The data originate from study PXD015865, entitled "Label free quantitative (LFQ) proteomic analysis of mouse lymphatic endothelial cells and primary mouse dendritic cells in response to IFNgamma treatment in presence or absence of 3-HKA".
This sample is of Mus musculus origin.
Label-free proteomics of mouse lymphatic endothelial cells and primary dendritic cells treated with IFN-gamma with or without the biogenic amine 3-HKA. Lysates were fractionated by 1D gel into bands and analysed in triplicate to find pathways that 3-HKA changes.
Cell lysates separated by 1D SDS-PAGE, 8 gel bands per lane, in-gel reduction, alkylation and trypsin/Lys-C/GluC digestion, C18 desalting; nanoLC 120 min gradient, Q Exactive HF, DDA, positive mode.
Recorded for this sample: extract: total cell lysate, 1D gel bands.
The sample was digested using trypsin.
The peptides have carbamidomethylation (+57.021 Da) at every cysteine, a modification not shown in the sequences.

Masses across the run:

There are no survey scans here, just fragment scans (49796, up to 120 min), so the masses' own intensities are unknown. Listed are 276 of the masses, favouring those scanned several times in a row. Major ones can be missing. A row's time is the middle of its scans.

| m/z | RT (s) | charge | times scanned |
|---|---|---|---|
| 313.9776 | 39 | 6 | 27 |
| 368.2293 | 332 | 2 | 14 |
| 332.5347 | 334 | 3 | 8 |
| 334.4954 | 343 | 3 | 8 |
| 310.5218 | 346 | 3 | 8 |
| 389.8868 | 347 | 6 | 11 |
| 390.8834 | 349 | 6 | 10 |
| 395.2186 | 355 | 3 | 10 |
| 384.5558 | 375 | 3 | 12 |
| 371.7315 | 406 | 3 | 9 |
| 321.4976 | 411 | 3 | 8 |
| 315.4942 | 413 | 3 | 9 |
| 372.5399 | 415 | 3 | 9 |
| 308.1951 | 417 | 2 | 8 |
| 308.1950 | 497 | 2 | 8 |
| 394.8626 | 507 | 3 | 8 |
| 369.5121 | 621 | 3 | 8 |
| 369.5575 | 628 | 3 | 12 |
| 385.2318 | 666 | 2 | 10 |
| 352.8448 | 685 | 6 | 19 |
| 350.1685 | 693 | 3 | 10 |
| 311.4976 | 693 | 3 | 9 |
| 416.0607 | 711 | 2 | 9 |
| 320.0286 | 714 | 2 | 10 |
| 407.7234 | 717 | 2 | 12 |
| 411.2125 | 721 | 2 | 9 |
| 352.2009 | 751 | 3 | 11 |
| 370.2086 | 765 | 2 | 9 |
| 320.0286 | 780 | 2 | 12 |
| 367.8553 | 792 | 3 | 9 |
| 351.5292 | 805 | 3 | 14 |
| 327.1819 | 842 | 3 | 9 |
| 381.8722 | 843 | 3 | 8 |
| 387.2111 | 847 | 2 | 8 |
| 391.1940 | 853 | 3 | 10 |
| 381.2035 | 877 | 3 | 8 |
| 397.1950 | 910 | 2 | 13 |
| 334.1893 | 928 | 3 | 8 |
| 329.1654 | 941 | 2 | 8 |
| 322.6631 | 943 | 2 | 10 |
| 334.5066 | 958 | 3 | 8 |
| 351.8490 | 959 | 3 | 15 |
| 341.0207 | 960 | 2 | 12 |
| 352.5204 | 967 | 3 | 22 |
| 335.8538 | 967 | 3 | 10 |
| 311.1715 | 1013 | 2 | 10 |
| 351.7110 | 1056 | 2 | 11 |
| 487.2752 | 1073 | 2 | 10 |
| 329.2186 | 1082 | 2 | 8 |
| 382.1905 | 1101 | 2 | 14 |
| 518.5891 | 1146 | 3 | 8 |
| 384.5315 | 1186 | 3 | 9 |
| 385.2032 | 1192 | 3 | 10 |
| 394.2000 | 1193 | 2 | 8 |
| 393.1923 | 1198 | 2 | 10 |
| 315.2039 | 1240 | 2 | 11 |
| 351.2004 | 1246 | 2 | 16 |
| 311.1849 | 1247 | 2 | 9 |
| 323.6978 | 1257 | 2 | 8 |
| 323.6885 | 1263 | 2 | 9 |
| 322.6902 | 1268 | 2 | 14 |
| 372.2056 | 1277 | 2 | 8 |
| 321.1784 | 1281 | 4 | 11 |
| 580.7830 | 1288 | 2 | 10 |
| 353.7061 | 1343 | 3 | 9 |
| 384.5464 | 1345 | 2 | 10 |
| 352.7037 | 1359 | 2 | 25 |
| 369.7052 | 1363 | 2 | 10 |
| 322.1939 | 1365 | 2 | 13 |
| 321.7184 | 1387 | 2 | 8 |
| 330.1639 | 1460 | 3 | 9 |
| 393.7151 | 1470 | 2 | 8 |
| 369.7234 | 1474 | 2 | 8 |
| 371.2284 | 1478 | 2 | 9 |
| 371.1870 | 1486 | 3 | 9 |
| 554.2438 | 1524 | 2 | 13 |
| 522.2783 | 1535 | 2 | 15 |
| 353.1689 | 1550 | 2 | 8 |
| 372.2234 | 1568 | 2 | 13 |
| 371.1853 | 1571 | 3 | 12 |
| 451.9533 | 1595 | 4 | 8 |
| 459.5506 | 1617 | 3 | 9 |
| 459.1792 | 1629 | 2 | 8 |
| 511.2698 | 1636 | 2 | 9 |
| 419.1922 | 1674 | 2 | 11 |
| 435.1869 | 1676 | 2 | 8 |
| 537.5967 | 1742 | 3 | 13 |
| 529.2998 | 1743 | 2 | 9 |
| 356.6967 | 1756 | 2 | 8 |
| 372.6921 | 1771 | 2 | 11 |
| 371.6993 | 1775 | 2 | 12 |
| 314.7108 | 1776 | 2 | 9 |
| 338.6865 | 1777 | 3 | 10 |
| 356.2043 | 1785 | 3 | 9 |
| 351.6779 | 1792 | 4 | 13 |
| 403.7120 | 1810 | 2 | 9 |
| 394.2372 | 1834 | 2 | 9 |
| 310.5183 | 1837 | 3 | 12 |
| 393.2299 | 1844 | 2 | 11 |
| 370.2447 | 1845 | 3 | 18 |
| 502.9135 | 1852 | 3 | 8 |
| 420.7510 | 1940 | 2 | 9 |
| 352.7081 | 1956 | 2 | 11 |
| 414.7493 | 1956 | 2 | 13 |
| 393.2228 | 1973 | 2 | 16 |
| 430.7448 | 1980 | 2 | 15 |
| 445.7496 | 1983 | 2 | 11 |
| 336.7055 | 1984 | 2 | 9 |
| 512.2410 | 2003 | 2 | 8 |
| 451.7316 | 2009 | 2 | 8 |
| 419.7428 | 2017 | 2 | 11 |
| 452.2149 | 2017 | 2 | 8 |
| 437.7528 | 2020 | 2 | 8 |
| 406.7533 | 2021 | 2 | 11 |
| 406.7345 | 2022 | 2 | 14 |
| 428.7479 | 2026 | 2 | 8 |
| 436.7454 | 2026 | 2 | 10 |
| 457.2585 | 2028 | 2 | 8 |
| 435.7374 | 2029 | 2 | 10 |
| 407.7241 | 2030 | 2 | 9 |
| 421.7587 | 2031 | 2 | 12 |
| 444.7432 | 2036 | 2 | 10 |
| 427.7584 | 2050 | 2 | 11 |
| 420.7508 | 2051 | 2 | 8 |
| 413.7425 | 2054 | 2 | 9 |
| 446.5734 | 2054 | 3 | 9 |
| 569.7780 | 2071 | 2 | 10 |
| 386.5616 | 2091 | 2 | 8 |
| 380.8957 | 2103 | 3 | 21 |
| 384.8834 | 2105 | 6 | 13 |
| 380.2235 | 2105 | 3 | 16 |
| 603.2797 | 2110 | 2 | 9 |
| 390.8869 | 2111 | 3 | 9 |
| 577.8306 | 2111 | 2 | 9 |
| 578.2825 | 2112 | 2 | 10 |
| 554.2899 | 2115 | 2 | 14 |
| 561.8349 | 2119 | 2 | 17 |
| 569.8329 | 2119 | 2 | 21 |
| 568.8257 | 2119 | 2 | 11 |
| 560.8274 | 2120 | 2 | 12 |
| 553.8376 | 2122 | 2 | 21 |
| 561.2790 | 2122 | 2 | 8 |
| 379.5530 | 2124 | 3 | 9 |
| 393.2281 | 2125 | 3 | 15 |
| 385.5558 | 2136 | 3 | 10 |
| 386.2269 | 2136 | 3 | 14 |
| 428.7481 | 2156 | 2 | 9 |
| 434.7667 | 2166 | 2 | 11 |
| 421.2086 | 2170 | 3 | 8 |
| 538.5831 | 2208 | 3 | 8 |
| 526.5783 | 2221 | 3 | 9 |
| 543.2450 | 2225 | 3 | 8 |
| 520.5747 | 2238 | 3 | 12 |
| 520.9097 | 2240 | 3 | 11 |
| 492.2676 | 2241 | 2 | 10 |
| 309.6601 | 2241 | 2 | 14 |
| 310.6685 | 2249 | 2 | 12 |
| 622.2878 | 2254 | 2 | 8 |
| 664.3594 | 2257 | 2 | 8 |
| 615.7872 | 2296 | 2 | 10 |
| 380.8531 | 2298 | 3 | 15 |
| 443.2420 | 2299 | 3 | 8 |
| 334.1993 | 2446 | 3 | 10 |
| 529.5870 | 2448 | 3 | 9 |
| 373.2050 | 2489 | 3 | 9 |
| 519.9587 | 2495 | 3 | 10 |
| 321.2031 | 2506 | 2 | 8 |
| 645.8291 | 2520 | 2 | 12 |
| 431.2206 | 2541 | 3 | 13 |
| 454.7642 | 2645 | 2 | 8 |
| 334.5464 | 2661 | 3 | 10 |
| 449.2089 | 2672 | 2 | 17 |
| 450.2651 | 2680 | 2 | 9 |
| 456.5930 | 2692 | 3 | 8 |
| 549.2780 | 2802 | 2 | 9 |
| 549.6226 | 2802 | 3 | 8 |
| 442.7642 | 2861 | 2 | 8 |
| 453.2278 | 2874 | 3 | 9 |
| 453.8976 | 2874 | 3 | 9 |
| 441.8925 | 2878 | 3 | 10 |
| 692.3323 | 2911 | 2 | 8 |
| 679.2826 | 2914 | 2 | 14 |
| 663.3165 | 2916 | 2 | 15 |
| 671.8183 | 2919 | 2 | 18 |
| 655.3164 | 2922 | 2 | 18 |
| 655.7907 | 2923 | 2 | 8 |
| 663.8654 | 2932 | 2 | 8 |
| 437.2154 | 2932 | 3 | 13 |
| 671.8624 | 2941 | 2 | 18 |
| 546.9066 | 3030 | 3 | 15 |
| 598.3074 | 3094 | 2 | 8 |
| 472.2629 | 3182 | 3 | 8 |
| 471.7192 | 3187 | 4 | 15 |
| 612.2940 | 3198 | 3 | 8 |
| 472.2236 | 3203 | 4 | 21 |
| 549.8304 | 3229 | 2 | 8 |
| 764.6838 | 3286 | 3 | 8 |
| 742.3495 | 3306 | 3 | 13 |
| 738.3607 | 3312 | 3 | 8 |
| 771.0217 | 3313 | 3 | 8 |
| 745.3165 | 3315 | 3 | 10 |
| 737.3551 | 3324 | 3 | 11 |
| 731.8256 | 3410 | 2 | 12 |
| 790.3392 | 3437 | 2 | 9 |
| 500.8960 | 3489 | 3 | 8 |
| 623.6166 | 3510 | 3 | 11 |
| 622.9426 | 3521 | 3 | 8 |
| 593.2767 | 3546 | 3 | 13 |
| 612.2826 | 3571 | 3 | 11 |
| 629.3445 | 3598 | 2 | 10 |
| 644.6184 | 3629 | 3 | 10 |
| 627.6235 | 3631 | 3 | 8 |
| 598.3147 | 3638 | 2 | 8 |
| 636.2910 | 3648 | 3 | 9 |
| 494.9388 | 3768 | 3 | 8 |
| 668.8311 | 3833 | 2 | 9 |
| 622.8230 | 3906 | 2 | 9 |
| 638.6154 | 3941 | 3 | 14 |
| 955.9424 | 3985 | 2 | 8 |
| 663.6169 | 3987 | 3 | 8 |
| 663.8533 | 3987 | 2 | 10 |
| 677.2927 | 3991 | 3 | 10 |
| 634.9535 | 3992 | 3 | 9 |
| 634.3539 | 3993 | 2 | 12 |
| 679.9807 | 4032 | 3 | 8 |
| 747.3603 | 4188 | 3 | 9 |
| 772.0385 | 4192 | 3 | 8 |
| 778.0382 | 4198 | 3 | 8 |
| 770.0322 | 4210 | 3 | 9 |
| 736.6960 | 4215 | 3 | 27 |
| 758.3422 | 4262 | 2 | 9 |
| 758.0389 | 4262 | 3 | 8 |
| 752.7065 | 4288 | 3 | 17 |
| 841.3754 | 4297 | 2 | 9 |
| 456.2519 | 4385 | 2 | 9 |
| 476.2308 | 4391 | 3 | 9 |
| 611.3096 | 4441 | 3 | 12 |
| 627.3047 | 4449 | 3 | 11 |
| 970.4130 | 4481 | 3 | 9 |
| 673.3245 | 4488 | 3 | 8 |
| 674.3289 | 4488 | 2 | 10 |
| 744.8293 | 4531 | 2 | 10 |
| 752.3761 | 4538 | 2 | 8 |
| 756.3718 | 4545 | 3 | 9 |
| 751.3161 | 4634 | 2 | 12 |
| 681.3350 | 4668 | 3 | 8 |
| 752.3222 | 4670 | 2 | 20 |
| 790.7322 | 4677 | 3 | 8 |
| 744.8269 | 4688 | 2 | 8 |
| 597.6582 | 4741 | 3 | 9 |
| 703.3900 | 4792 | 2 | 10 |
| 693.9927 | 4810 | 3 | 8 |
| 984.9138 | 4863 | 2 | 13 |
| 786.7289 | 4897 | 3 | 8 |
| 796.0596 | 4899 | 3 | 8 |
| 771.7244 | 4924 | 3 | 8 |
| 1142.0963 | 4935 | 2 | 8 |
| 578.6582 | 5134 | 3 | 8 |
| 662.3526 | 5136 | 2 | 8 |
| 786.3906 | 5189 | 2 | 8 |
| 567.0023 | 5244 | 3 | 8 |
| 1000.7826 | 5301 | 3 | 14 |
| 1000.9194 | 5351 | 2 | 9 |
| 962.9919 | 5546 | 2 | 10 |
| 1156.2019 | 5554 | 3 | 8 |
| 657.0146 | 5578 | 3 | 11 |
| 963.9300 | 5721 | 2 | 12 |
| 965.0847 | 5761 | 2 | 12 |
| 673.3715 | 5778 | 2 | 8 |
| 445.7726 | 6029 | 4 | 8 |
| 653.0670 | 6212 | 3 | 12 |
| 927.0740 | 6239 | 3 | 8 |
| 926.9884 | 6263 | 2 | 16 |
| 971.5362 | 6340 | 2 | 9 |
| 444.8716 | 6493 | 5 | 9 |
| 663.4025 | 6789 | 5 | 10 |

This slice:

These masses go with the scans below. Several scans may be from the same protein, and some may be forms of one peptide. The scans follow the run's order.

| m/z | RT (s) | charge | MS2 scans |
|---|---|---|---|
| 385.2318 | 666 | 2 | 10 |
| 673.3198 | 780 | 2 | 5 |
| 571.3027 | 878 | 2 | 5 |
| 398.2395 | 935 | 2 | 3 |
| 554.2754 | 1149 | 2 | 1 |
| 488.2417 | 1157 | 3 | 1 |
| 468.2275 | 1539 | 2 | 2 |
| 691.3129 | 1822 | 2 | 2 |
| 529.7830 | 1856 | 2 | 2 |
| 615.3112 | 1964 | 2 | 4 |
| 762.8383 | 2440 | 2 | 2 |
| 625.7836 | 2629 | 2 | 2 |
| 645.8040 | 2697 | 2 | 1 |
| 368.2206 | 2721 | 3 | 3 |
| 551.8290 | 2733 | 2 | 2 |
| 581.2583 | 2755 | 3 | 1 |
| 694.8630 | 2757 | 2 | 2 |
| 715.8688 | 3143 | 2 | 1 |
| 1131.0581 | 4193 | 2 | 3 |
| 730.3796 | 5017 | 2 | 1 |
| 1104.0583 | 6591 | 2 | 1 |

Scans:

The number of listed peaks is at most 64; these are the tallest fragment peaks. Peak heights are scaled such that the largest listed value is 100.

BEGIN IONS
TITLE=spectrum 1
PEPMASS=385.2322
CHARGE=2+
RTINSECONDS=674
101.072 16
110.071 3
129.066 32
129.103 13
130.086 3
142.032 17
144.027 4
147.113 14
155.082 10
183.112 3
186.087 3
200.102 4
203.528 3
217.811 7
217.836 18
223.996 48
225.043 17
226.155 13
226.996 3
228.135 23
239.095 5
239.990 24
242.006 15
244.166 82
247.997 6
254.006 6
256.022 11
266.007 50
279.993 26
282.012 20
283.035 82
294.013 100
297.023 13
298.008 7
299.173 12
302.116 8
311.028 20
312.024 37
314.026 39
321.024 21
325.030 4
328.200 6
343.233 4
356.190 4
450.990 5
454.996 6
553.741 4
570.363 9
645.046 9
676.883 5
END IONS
Assignment: AGAGAVVPK
Est. probability: 98%
From: NADH dehydrogenase [ubiquinone] iron-sulfur protein 7, mitochondrial (Ndufs7, Q9DC70)
What each peak is: 101.072 (a2) | 129.066 (b2) | 129.103 (y1-H2O) | 130.086 (y1-NH3) | 147.113 (y1) | 200.102 (b3) | 226.155 (y2-H2O) | 244.166 (y2) | 343.233 (y3) | 570.363 (y6)

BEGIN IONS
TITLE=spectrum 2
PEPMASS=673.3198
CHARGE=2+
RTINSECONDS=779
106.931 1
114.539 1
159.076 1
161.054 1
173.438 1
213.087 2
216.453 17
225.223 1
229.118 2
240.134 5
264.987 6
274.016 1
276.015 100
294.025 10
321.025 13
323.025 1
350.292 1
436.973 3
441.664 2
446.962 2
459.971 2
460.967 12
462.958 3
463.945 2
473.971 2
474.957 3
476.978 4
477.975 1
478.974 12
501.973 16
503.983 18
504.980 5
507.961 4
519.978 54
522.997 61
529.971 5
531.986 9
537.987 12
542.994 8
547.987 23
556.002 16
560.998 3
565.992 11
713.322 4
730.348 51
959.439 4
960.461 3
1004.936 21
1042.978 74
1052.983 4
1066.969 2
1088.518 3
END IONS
Assignment: ASVETQPGNEASR
Est. probability: 90%
From: Histocompatibility 2, O region beta locus (H2-Ob, O35424)
What each peak is: 159.076 (b2) | 240.134 (b3-H2O) | 713.322 (y7-NH3) | 730.348 (y7) | 959.439 (y9) | 1088.518 (y10)

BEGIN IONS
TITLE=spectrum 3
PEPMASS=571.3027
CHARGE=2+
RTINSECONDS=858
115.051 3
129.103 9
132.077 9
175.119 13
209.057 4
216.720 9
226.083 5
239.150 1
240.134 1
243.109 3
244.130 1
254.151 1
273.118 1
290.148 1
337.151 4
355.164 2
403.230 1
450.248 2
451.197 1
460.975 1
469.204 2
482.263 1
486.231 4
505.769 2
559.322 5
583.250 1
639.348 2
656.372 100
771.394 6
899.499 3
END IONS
Assignment: NQKDPGVLDR
Est. probability: 99%
From: Protein S100-A11 (S100a11, P50543)
What each peak is: 175.119 (y1) | 226.083 (b2-NH3) | 243.109 (b2) | 244.130 (internal KD) | 254.151 (internal PGV) | 273.118 (y2-NH3) | 290.148 (y2) | 403.230 (y3) | 450.248 (y8(2+)) | 469.204 (b4-NH3) | 482.263 (internal PGVLD) | 486.231 (b4) | 505.769 (y9-NH3(2+)) | 559.322 (y5) | 639.348 (y6-NH3) | 656.372 (y6) | 771.394 (y7) | 899.499 (y8)

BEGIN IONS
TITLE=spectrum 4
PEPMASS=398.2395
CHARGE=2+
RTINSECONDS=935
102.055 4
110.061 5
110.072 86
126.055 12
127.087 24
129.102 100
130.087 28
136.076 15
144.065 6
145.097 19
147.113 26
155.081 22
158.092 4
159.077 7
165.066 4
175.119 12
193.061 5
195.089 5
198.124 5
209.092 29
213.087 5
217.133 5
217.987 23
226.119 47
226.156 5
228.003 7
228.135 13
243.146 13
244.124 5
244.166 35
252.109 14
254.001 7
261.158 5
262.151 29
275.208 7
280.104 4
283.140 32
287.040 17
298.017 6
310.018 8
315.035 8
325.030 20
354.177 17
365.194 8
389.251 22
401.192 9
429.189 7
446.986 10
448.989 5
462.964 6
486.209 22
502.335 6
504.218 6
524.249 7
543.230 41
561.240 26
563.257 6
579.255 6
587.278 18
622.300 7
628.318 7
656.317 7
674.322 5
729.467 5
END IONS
Relative to scan 1, this peptide measures about 26.01 Da heavier. Recurring here: that scan's y1 and y2. Moved by the same mass: that scan's b2 to 155.081, b3 to 226.119.
Assignment: [+26.0157]-AGAGAVVPK
Est. probability: 90%
From: NADH dehydrogenase [ubiquinone] iron-sulfur protein 7, mitochondrial (Ndufs7, Q9DC70)
What each peak is: 127.087 (a2) | 129.102 (y1-H2O) | 130.087 (y1-NH3) | 147.113 (y1) | 155.081 (b2) | 198.124 (a3) | 226.119 (b3) | 226.156 (y2-H2O) | 228.135 (internal GAV) | 244.166 (y2) | 283.140 (b4) | 354.177 (b5)

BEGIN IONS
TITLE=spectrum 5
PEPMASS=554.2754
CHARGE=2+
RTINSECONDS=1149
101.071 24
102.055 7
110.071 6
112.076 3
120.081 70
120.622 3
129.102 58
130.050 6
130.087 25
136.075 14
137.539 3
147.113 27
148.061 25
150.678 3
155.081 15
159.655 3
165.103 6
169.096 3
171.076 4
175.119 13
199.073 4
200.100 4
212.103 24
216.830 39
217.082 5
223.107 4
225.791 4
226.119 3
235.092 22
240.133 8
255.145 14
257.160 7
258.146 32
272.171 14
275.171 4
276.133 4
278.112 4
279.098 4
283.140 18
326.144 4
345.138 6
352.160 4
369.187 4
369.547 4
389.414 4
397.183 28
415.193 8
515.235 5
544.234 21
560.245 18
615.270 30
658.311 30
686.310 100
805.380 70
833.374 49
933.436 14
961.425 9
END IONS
Assignment: [+42.0106]-RTDEAAFQK
Est. probability: 75%
From: Protein S100-A4 (S100a4, P07091), if the peptide is right
What each peak is: 101.071 (immonium Q) | 102.055 (immonium E) | 120.081 (immonium F) | 129.102 (y1-H2O) | 130.087 (y1-NH3) | 147.113 (y1) | 199.073 (internal TD-H2O) | 217.082 (internal TD) | 257.160 (y2-H2O) | 258.146 (y2-NH3) | 272.171 (a2) | 275.171 (y2) | 276.133 (internal FQ) | 283.140 (b2-NH3) | 397.183 (b3-H2O) | 415.193 (b3) | 544.234 (b4) | 615.270 (b5) | 658.311 (a6) | 686.310 (b6) | 805.380 (a7) | 833.374 (b7) | 933.436 (a8) | 961.425 (b8)

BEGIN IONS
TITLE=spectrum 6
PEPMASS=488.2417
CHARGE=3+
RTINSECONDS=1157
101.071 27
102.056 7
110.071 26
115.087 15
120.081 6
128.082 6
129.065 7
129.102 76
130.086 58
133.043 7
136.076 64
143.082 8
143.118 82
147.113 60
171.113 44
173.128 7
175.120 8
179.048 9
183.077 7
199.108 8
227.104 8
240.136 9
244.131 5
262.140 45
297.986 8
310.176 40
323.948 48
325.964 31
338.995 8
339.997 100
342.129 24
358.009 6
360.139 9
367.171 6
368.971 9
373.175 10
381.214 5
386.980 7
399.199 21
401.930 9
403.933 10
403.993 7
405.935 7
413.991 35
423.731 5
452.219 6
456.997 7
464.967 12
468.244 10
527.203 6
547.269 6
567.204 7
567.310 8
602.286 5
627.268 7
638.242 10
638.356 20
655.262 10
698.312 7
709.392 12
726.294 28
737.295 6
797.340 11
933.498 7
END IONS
Assignment: VAAQCSHAAVSAYK
Est. probability: 99%
From: Peptidyl-tRNA hydrolase 2, mitochondrial (Ptrh2, Q8R2Y8)
What each peak is: 101.071 (immonium Q) | 110.071 (immonium H) | 129.102 (y1-H2O) | 130.086 (y1-NH3) | 133.043 (immonium C(cam)) | 136.076 (immonium Y) | 143.118 (a2) | 147.113 (y1) | 171.113 (b2) | 310.176 (y2) | 367.171 (internal SHAA) | 381.214 (y3) | 423.731 (y8(2+)) | 468.244 (y4) | 547.269 (y10(2+)) | 567.310 (y5) | 602.286 (y11-H2O(2+)) | 638.356 (y6) | 709.392 (y7) | 737.295 (b7-NH3)

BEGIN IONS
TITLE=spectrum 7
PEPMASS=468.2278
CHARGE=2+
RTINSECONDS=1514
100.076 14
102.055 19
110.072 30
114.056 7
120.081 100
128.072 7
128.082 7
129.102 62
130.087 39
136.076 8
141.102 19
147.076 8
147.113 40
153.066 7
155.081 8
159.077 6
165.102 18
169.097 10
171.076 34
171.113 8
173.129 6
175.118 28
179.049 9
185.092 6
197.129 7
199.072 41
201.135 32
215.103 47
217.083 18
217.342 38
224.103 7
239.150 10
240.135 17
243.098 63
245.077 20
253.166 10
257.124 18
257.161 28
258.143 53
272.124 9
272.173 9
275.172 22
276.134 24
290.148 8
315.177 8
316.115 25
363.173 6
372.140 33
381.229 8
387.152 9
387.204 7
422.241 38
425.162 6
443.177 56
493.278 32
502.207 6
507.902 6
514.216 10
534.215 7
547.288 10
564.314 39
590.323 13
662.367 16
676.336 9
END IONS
Assignment: [+26.0157]-TDEAAFQK
Est. probability: 90%
From: Protein S100-A4 (S100a4, P07091)
What each peak is: 100.076 (a1) | 102.055 (immonium E) | 120.081 (immonium F) | 128.072 (b1) | 129.102 (y1-H2O) | 130.087 (y1-NH3) | 147.113 (y1) | 215.103 (a2) | 217.083 (internal DE-CO) | 243.098 (b2) | 245.077 (internal DE) | 257.161 (y2-H2O) | 258.143 (y2-NH3) | 272.124 (internal EAA) | 275.172 (y2) | 276.134 (internal FQ) | 290.148 (internal AAF) | 316.115 (internal DEA) | 372.140 (b3) | 387.152 (internal DEAA) | 422.241 (y3) | 443.177 (b4) | 493.278 (y4) | 514.216 (b5) | 547.288 (y5-NH3) | 564.314 (y5) | 676.336 (y6-NH3)

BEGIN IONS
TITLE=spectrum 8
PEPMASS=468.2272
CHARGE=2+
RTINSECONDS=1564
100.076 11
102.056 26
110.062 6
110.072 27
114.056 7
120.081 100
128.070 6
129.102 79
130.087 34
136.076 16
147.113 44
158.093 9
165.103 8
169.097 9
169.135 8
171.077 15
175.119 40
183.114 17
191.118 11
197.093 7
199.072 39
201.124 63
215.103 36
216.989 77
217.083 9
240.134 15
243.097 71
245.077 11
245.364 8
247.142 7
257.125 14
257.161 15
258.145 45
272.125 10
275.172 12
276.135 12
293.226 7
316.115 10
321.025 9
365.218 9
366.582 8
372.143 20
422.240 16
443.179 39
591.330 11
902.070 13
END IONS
Same precursor as scan 7. Recurring here: that scan's b1, b2, b3, b4, y1, y2 and y3.
Assignment: [+26.0157]-TDEAAFQK
Est. probability: 90%
From: Protein S100-A4 (S100a4, P07091)
What each peak is: 100.076 (a1) | 102.056 (immonium E) | 120.081 (immonium F) | 128.070 (b1) | 129.102 (y1-H2O) | 130.087 (y1-NH3) | 147.113 (y1) | 215.103 (a2) | 217.083 (internal DE-CO) | 243.097 (b2) | 245.077 (internal DE) | 247.142 (y4(2+)) | 257.161 (y2-H2O) | 258.145 (y2-NH3) | 272.125 (internal EAA) | 275.172 (y2) | 276.135 (internal FQ) | 316.115 (internal DEA) | 372.143 (b3) | 422.240 (y3) | 443.179 (b4)

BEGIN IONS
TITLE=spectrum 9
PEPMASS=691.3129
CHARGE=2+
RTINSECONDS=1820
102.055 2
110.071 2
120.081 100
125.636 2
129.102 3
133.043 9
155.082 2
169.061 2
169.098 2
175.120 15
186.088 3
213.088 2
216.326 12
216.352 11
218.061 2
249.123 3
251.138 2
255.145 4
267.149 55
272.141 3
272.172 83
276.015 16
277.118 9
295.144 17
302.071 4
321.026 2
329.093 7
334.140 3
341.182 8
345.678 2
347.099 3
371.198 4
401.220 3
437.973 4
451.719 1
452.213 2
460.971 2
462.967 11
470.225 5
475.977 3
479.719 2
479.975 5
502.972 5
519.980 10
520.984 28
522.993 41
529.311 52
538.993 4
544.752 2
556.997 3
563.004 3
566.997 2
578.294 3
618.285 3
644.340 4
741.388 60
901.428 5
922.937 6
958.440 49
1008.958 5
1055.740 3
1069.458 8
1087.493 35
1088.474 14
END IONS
Assignment: FFEGCPDKEPR
Est. probability: 99%
From: Protein S100-A4 (S100a4, P07091)
What each peak is: 102.055 (immonium E) | 120.081 (immonium F) | 133.043 (immonium C(cam)) | 175.120 (y1) | 213.088 (internal PD) | 218.061 (internal GC) | 249.123 (internal FE-CO) | 255.145 (y2-NH3) | 267.149 (a2) | 272.172 (y2) | 277.118 (internal FE) | 295.144 (b2) | 334.140 (internal FEG) | 341.182 (internal PDK) | 371.198 (y6(2+)) | 401.220 (y3) | 470.225 (internal PDKE) | 479.719 (y8(2+)) | 529.311 (y4) | 644.340 (y5) | 741.388 (y6) | 901.428 (y7) | 958.440 (y8) | 1069.458 (y9-H2O) | 1087.493 (y9)

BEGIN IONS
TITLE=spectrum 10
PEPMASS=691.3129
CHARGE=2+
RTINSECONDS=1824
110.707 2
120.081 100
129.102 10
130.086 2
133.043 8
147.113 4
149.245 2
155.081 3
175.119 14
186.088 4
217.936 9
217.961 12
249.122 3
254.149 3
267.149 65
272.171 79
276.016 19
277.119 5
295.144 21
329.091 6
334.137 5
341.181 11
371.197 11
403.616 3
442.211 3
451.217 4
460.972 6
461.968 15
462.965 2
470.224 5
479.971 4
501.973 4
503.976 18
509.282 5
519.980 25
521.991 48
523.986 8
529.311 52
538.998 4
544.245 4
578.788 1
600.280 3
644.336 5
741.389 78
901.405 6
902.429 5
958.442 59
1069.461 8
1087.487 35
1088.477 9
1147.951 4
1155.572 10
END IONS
The same precursor as scan 9 and at about the same time. The peaks in common include that scan's y1, y2, y4, y5, y6, y6(2+), y8 and y9.
Assignment: FFEGCPDKEPR
Est. probability: 99%
From: Protein S100-A4 (S100a4, P07091)
What each peak is: 120.081 (immonium F) | 133.043 (immonium C(cam)) | 175.119 (y1) | 249.122 (internal FE-CO) | 267.149 (a2) | 272.171 (y2) | 277.119 (internal FE) | 295.144 (b2) | 334.137 (internal FEG) | 341.181 (internal PDK) | 371.197 (y6(2+)) | 442.211 (y7-H2O(2+)) | 451.217 (y7(2+)) | 470.224 (internal PDKE) | 529.311 (y4) | 544.245 (y9(2+)) | 644.336 (y5) | 741.389 (y6) | 958.442 (y8) | 1087.487 (y9)

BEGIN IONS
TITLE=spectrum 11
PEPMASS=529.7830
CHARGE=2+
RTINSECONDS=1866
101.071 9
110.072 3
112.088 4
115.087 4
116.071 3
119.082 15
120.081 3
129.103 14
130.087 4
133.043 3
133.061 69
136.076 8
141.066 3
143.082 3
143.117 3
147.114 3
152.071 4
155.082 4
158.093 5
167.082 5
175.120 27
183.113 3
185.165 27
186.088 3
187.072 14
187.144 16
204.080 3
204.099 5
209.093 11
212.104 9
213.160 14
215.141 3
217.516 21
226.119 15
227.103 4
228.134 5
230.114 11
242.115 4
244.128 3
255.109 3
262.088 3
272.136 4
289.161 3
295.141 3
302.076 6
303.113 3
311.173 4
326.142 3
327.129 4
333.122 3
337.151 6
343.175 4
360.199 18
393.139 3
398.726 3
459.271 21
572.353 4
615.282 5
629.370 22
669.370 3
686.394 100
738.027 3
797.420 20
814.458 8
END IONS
Assignment: [+42.0106]-TTQGGLVANR
Est. probability: 99%
From: ER membrane protein complex subunit 4 (Emc4, Q9CZX9)
What each peak is: 101.071 (immonium Q) | 112.088 (immonium R-NH3) | 116.071 (a1) | 158.093 (y1-NH3) | 175.120 (y1) | 227.103 (b2-H2O) | 228.134 (internal GGL) | 272.136 (y2-NH3) | 289.161 (y2) | 343.175 (y3-NH3) | 360.199 (y3) | 459.271 (y4) | 572.353 (y5) | 629.370 (y6) | 669.370 (y7-NH3) | 686.394 (y7) | 797.420 (y8-NH3) | 814.458 (y8)

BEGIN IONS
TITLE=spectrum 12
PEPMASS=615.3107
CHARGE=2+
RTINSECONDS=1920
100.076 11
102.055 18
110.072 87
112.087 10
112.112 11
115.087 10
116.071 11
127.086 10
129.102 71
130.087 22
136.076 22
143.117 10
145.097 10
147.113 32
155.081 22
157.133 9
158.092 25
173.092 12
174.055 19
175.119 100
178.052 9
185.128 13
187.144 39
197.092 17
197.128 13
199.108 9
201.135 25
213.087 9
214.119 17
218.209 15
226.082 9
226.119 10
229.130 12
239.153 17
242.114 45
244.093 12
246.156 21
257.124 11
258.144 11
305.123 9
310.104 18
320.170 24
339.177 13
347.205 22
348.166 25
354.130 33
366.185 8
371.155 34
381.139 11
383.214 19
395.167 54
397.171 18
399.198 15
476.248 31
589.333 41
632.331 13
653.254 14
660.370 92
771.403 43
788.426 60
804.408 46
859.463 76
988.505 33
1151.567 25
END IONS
Assignment: [+26.0157]-TNEAQAIETAR
Est. probability: 70%
From: Ubiquitin-conjugating enzyme E2 N (Ube2n, P61089), if the peptide is right
What each peak is: 100.076 (a1) | 102.055 (immonium E) | 112.087 (immonium R-NH3) | 145.097 (internal TA-CO) | 155.081 (internal TA-H2O) | 157.133 (internal AI-CO) | 158.092 (y1-NH3) | 173.092 (internal TA) | 175.119 (y1) | 185.128 (internal AI) | 214.119 (a2) | 226.082 (internal NE-H2O) | 229.130 (y2-NH3) | 242.114 (b2) | 244.093 (internal NE) | 246.156 (y2) | 347.205 (y3) | 354.130 (b3-NH3) | 371.155 (b3) | 476.248 (y4) | 589.333 (y5) | 660.370 (y6) | 771.403 (y7-NH3) | 788.426 (y7) | 859.463 (y8) | 988.505 (y9)

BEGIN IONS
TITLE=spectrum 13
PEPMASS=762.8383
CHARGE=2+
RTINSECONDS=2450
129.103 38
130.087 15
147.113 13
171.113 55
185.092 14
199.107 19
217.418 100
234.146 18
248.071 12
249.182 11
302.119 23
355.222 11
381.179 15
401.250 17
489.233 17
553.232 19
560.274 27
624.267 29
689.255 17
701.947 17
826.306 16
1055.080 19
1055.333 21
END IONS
Assignment: TPSCQDIVAGDM[+15.9949]SK
Est. probability: 99%
From: Lymphocyte-specific protein 1 (Lsp1, P19973)
What each peak is: 129.103 (y1-H2O) | 130.087 (y1-NH3) | 147.113 (y1) | 171.113 (a2) | 199.107 (b2) | 234.146 (y2) | 381.179 (y3) | 489.233 (y5-CH4SO) | 553.232 (y5) | 624.267 (y6) | 689.255 (b6)

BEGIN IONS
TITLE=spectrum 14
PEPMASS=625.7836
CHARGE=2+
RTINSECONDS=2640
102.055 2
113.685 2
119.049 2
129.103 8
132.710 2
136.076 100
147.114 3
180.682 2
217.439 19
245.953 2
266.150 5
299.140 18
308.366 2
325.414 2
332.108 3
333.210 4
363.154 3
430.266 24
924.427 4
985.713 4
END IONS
Assignment: YYDDTYPSVK
Est. probability: 80%
From: Coatomer subunit zeta-1 (Copz1, P61924), if the peptide is right
What each peak is: 129.103 (y1-H2O) | 136.076 (immonium Y) | 147.114 (y1) | 299.140 (a2) | 332.108 (internal DDT) | 333.210 (y3) | 430.266 (y4) | 924.427 (y8)

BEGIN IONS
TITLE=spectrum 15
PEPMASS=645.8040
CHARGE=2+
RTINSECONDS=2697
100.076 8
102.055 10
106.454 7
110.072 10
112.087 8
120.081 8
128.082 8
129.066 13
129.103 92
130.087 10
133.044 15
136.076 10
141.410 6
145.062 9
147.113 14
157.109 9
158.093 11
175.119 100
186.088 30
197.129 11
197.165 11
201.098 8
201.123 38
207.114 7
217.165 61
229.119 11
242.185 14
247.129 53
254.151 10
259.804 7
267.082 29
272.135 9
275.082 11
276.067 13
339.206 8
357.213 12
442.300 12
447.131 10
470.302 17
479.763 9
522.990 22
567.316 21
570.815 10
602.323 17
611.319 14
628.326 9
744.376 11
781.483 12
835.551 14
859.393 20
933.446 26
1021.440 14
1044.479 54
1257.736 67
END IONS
Assignment: KLDLNCDGQLD
Est. probability: 99%
From: Protein S100-A11 (S100a11, P50543)
What each peak is: 133.044 (immonium C(cam)) | 229.119 (y2-H2O) | 242.185 (b2) | 247.129 (y2) | 339.206 (b3-H2O) | 357.213 (b3) | 442.300 (a4) | 447.131 (internal NCDG) | 470.302 (b4) | 567.316 (b5-NH3) | 744.376 (b6) | 859.393 (b7) | 1044.479 (b9)

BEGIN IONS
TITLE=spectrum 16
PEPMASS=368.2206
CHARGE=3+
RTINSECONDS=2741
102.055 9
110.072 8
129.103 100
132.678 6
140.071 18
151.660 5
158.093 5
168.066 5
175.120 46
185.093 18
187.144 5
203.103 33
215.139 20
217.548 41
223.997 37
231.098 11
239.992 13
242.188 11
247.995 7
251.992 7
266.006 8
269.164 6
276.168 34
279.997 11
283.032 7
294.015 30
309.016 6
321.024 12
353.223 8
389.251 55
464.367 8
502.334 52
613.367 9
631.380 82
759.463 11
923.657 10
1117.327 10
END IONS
Assignment: TELKELLTR
Est. probability: 99%
From: Protein S100-A4 (S100a4, P07091)
What each peak is: 102.055 (immonium E) | 158.093 (y1-NH3) | 175.120 (y1) | 187.144 (internal LT-CO) | 203.103 (a2) | 215.139 (internal LT) | 231.098 (b2) | 242.188 (internal LK) | 276.168 (y2) | 389.251 (y3) | 502.334 (y4) | 613.367 (y5-H2O) | 631.380 (y5)

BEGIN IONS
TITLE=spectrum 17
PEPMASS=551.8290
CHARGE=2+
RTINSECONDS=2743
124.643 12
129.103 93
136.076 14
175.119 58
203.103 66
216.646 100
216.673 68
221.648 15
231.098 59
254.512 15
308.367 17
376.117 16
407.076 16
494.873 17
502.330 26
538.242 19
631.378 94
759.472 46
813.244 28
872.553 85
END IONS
Same neutral mass as scan 16, at another charge and at about the same time. Recurring here: that scan's b2, y1, y4 and y5.
Assignment: TELKELLTR
Est. probability: 99%
From: Protein S100-A4 (S100a4, P07091)
What each peak is: 175.119 (y1) | 203.103 (a2) | 231.098 (b2) | 502.330 (y4) | 631.378 (y5) | 759.472 (y6) | 872.553 (y7)

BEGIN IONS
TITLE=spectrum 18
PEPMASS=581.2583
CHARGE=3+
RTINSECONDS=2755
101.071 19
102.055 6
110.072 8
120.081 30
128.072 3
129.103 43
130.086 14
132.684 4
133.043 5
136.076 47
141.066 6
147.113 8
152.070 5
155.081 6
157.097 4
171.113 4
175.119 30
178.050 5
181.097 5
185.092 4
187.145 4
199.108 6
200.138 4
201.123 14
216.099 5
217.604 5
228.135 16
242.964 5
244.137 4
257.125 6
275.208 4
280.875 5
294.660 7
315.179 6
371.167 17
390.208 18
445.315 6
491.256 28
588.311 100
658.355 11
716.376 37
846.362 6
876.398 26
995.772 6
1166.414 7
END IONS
Assignment: unidentified

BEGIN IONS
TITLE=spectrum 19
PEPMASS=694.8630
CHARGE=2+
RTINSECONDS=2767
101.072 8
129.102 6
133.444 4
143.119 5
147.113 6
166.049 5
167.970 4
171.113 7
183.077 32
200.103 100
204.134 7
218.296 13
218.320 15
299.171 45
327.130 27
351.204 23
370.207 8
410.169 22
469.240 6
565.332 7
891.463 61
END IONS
Assignment: AQVAQPGGDTIFGK
Est. probability: 99%
From: Adenosine 5'-monophosphoramidase HINT1 (Hint1, P70349)
What each peak is: 101.072 (immonium Q) | 129.102 (y1-H2O) | 143.119 (internal VA-CO) | 147.113 (y1) | 171.113 (internal VA) | 183.077 (b2-NH3) | 200.103 (b2) | 204.134 (y2) | 299.171 (b3) | 327.130 (internal PGGD) | 351.204 (y3) | 370.207 (b4) | 565.332 (y5) | 891.463 (y9)

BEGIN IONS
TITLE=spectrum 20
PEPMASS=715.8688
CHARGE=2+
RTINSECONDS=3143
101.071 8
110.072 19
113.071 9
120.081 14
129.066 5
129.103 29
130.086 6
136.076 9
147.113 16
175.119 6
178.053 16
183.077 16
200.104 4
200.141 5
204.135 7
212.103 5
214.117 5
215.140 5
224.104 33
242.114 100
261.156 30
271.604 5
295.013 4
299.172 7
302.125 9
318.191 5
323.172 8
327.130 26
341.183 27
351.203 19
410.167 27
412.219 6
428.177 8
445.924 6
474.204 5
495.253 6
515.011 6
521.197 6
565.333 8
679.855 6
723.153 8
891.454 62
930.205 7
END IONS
Relative to scan 19, this peptide measures about 42.01 Da heavier. Shared peaks include scan 19's y1, y2, y3, y5 and y9. Shifted by that mass: scan 19's b2 to 242.114, b3 to 341.183, b4 to 412.219.
Assignment: [+42.0106]-AQVAQPGGDTIFGK
Est. probability: 85%
From: Adenosine 5'-monophosphoramidase HINT1 (Hint1, P70349)
What each peak is: 101.071 (immonium Q) | 120.081 (immonium F) | 129.103 (y1-H2O) | 130.086 (y1-NH3) | 147.113 (y1) | 200.104 (internal AQ) | 204.135 (y2) | 212.103 (internal PGG) | 214.117 (a2) | 215.140 (internal TI) | 224.104 (b2-H2O) | 242.114 (b2) | 299.172 (internal QVA) | 323.172 (b3-H2O) | 327.130 (internal PGGD) | 341.183 (b3) | 351.203 (y3) | 412.219 (b4) | 428.177 (internal PGGDT) | 565.333 (y5) | 891.454 (y9)

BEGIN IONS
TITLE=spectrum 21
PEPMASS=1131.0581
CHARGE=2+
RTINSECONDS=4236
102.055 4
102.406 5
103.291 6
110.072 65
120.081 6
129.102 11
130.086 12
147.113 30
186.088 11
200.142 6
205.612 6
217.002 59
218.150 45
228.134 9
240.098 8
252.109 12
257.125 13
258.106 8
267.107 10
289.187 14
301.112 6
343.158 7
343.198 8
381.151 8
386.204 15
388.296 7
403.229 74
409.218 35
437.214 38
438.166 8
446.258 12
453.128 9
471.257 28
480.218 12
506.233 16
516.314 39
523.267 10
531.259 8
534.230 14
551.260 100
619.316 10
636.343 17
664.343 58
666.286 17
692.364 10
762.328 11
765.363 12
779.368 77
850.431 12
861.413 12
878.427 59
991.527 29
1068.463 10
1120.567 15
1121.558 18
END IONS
Assignment: unassigned

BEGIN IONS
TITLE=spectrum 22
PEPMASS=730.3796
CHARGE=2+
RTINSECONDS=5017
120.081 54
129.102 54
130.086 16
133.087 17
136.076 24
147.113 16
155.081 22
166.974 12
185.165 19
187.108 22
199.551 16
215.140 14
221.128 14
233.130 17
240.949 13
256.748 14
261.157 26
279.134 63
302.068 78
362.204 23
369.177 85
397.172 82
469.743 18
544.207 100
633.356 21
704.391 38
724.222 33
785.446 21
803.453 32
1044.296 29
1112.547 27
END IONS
Assignment: [-17.0265]-QADVM[+15.9949]IVAGTLTNK
Est. probability: 99%
From: NADH dehydrogenase [ubiquinone] iron-sulfur protein 7, mitochondrial (Ndufs7, Q9DC70)
What each peak is: 129.102 (y1-H2O) | 130.086 (y1-NH3) | 147.113 (y1) | 155.081 (a2) | 261.157 (y2) | 362.204 (y3) | 369.177 (a4) | 397.172 (b4) | 544.207 (b5) | 633.356 (y6) | 704.391 (y7) | 785.446 (y8-H2O)

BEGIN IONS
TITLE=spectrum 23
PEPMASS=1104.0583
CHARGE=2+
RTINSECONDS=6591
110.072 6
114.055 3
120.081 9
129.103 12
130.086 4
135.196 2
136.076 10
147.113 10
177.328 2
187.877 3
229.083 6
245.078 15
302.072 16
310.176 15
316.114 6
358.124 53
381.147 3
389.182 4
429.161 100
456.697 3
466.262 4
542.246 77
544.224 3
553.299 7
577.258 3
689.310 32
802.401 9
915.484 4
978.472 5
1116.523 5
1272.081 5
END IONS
Assignment: [+42.0106]-ADEALFLLLHNEM[+15.9949]VSGVYK
Est. probability: 98%
From: Trafficking protein particle complex subunit 6B (Trappc6b, Q9D289)
What each peak is: 110.072 (immonium H) | 114.055 (b1) | 120.081 (immonium F) | 129.103 (y1-H2O) | 130.086 (y1-NH3) | 136.076 (immonium Y) | 147.113 (y1) | 229.083 (b2) | 245.078 (internal DE) | 310.176 (y2) | 316.114 (internal DEA) | 358.124 (b3) | 429.161 (b4) | 466.262 (y4) | 542.246 (b5) | 553.299 (y5) | 689.310 (b6) | 802.401 (b7) | 915.484 (b8)

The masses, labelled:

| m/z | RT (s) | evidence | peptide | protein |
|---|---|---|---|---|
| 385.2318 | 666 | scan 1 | AGAGAVVPK | Ndufs7 |
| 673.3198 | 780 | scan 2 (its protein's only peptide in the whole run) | ASVETQPGNEASR | H2-Ob (rests on one peptide) |
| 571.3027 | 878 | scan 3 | NQKDPGVLDR | S100a11 |
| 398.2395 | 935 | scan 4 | [+26.0157]-AGAGAVVPK | Ndufs7 |
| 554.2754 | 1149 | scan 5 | [+42.0106]-RTDEAAFQK (uncertain) | S100a4, if the peptide is right |
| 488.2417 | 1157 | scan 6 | VAAQCSHAAVSAYK | Ptrh2 |
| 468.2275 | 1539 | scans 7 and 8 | [+26.0157]-TDEAAFQK | S100a4 |
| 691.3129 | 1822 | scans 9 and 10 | FFEGCPDKEPR | S100a4 |
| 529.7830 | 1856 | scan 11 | [+42.0106]-TTQGGLVANR | Emc4 |
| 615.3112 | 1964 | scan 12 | [+26.0157]-TNEAQAIETAR (uncertain) | Ube2n, if the peptide is right |
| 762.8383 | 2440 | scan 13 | TPSCQDIVAGDM[+15.9949]SK | Lsp1 |
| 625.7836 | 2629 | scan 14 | YYDDTYPSVK (uncertain) | Copz1, if the peptide is right |
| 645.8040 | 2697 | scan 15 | KLDLNCDGQLD | S100a11 |
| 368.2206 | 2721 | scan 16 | TELKELLTR | S100a4 |
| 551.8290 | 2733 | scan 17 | TELKELLTR | S100a4 |
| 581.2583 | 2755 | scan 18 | not assigned | - |
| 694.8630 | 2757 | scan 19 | AQVAQPGGDTIFGK | Hint1 |
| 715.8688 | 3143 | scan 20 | [+42.0106]-AQVAQPGGDTIFGK | Hint1 |
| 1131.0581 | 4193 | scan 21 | not assigned | - |
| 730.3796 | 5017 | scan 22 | [-17.0265]-QADVM[+15.9949]IVAGTLTNK | Ndufs7 |
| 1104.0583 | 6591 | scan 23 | [+42.0106]-ADEALFLLLHNEM[+15.9949]VSGVYK | Trappc6b |

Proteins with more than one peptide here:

- Scans 1, 4 and 22: 2 peptides of NADH dehydrogenase [ubiquinone] iron-sulfur protein 7, mitochondrial (Ndufs7, Q9DC70). These scans cover residues 54-62 and 127-140 of its 224 residues.
- Scans 3 and 15: 2 peptides of Protein S100-A11 (S100a11, P50543). These scans cover residues 48-57 and 61-71 of its 98 residues.
- Scans 7, 8, 9, 10, 16 and 17: 3 peptides of Protein S100-A4 (S100a4, P07091). These scans cover residues 32-40, 50-57 and 89-99 of its 101 residues. Scan 5 may belong here too.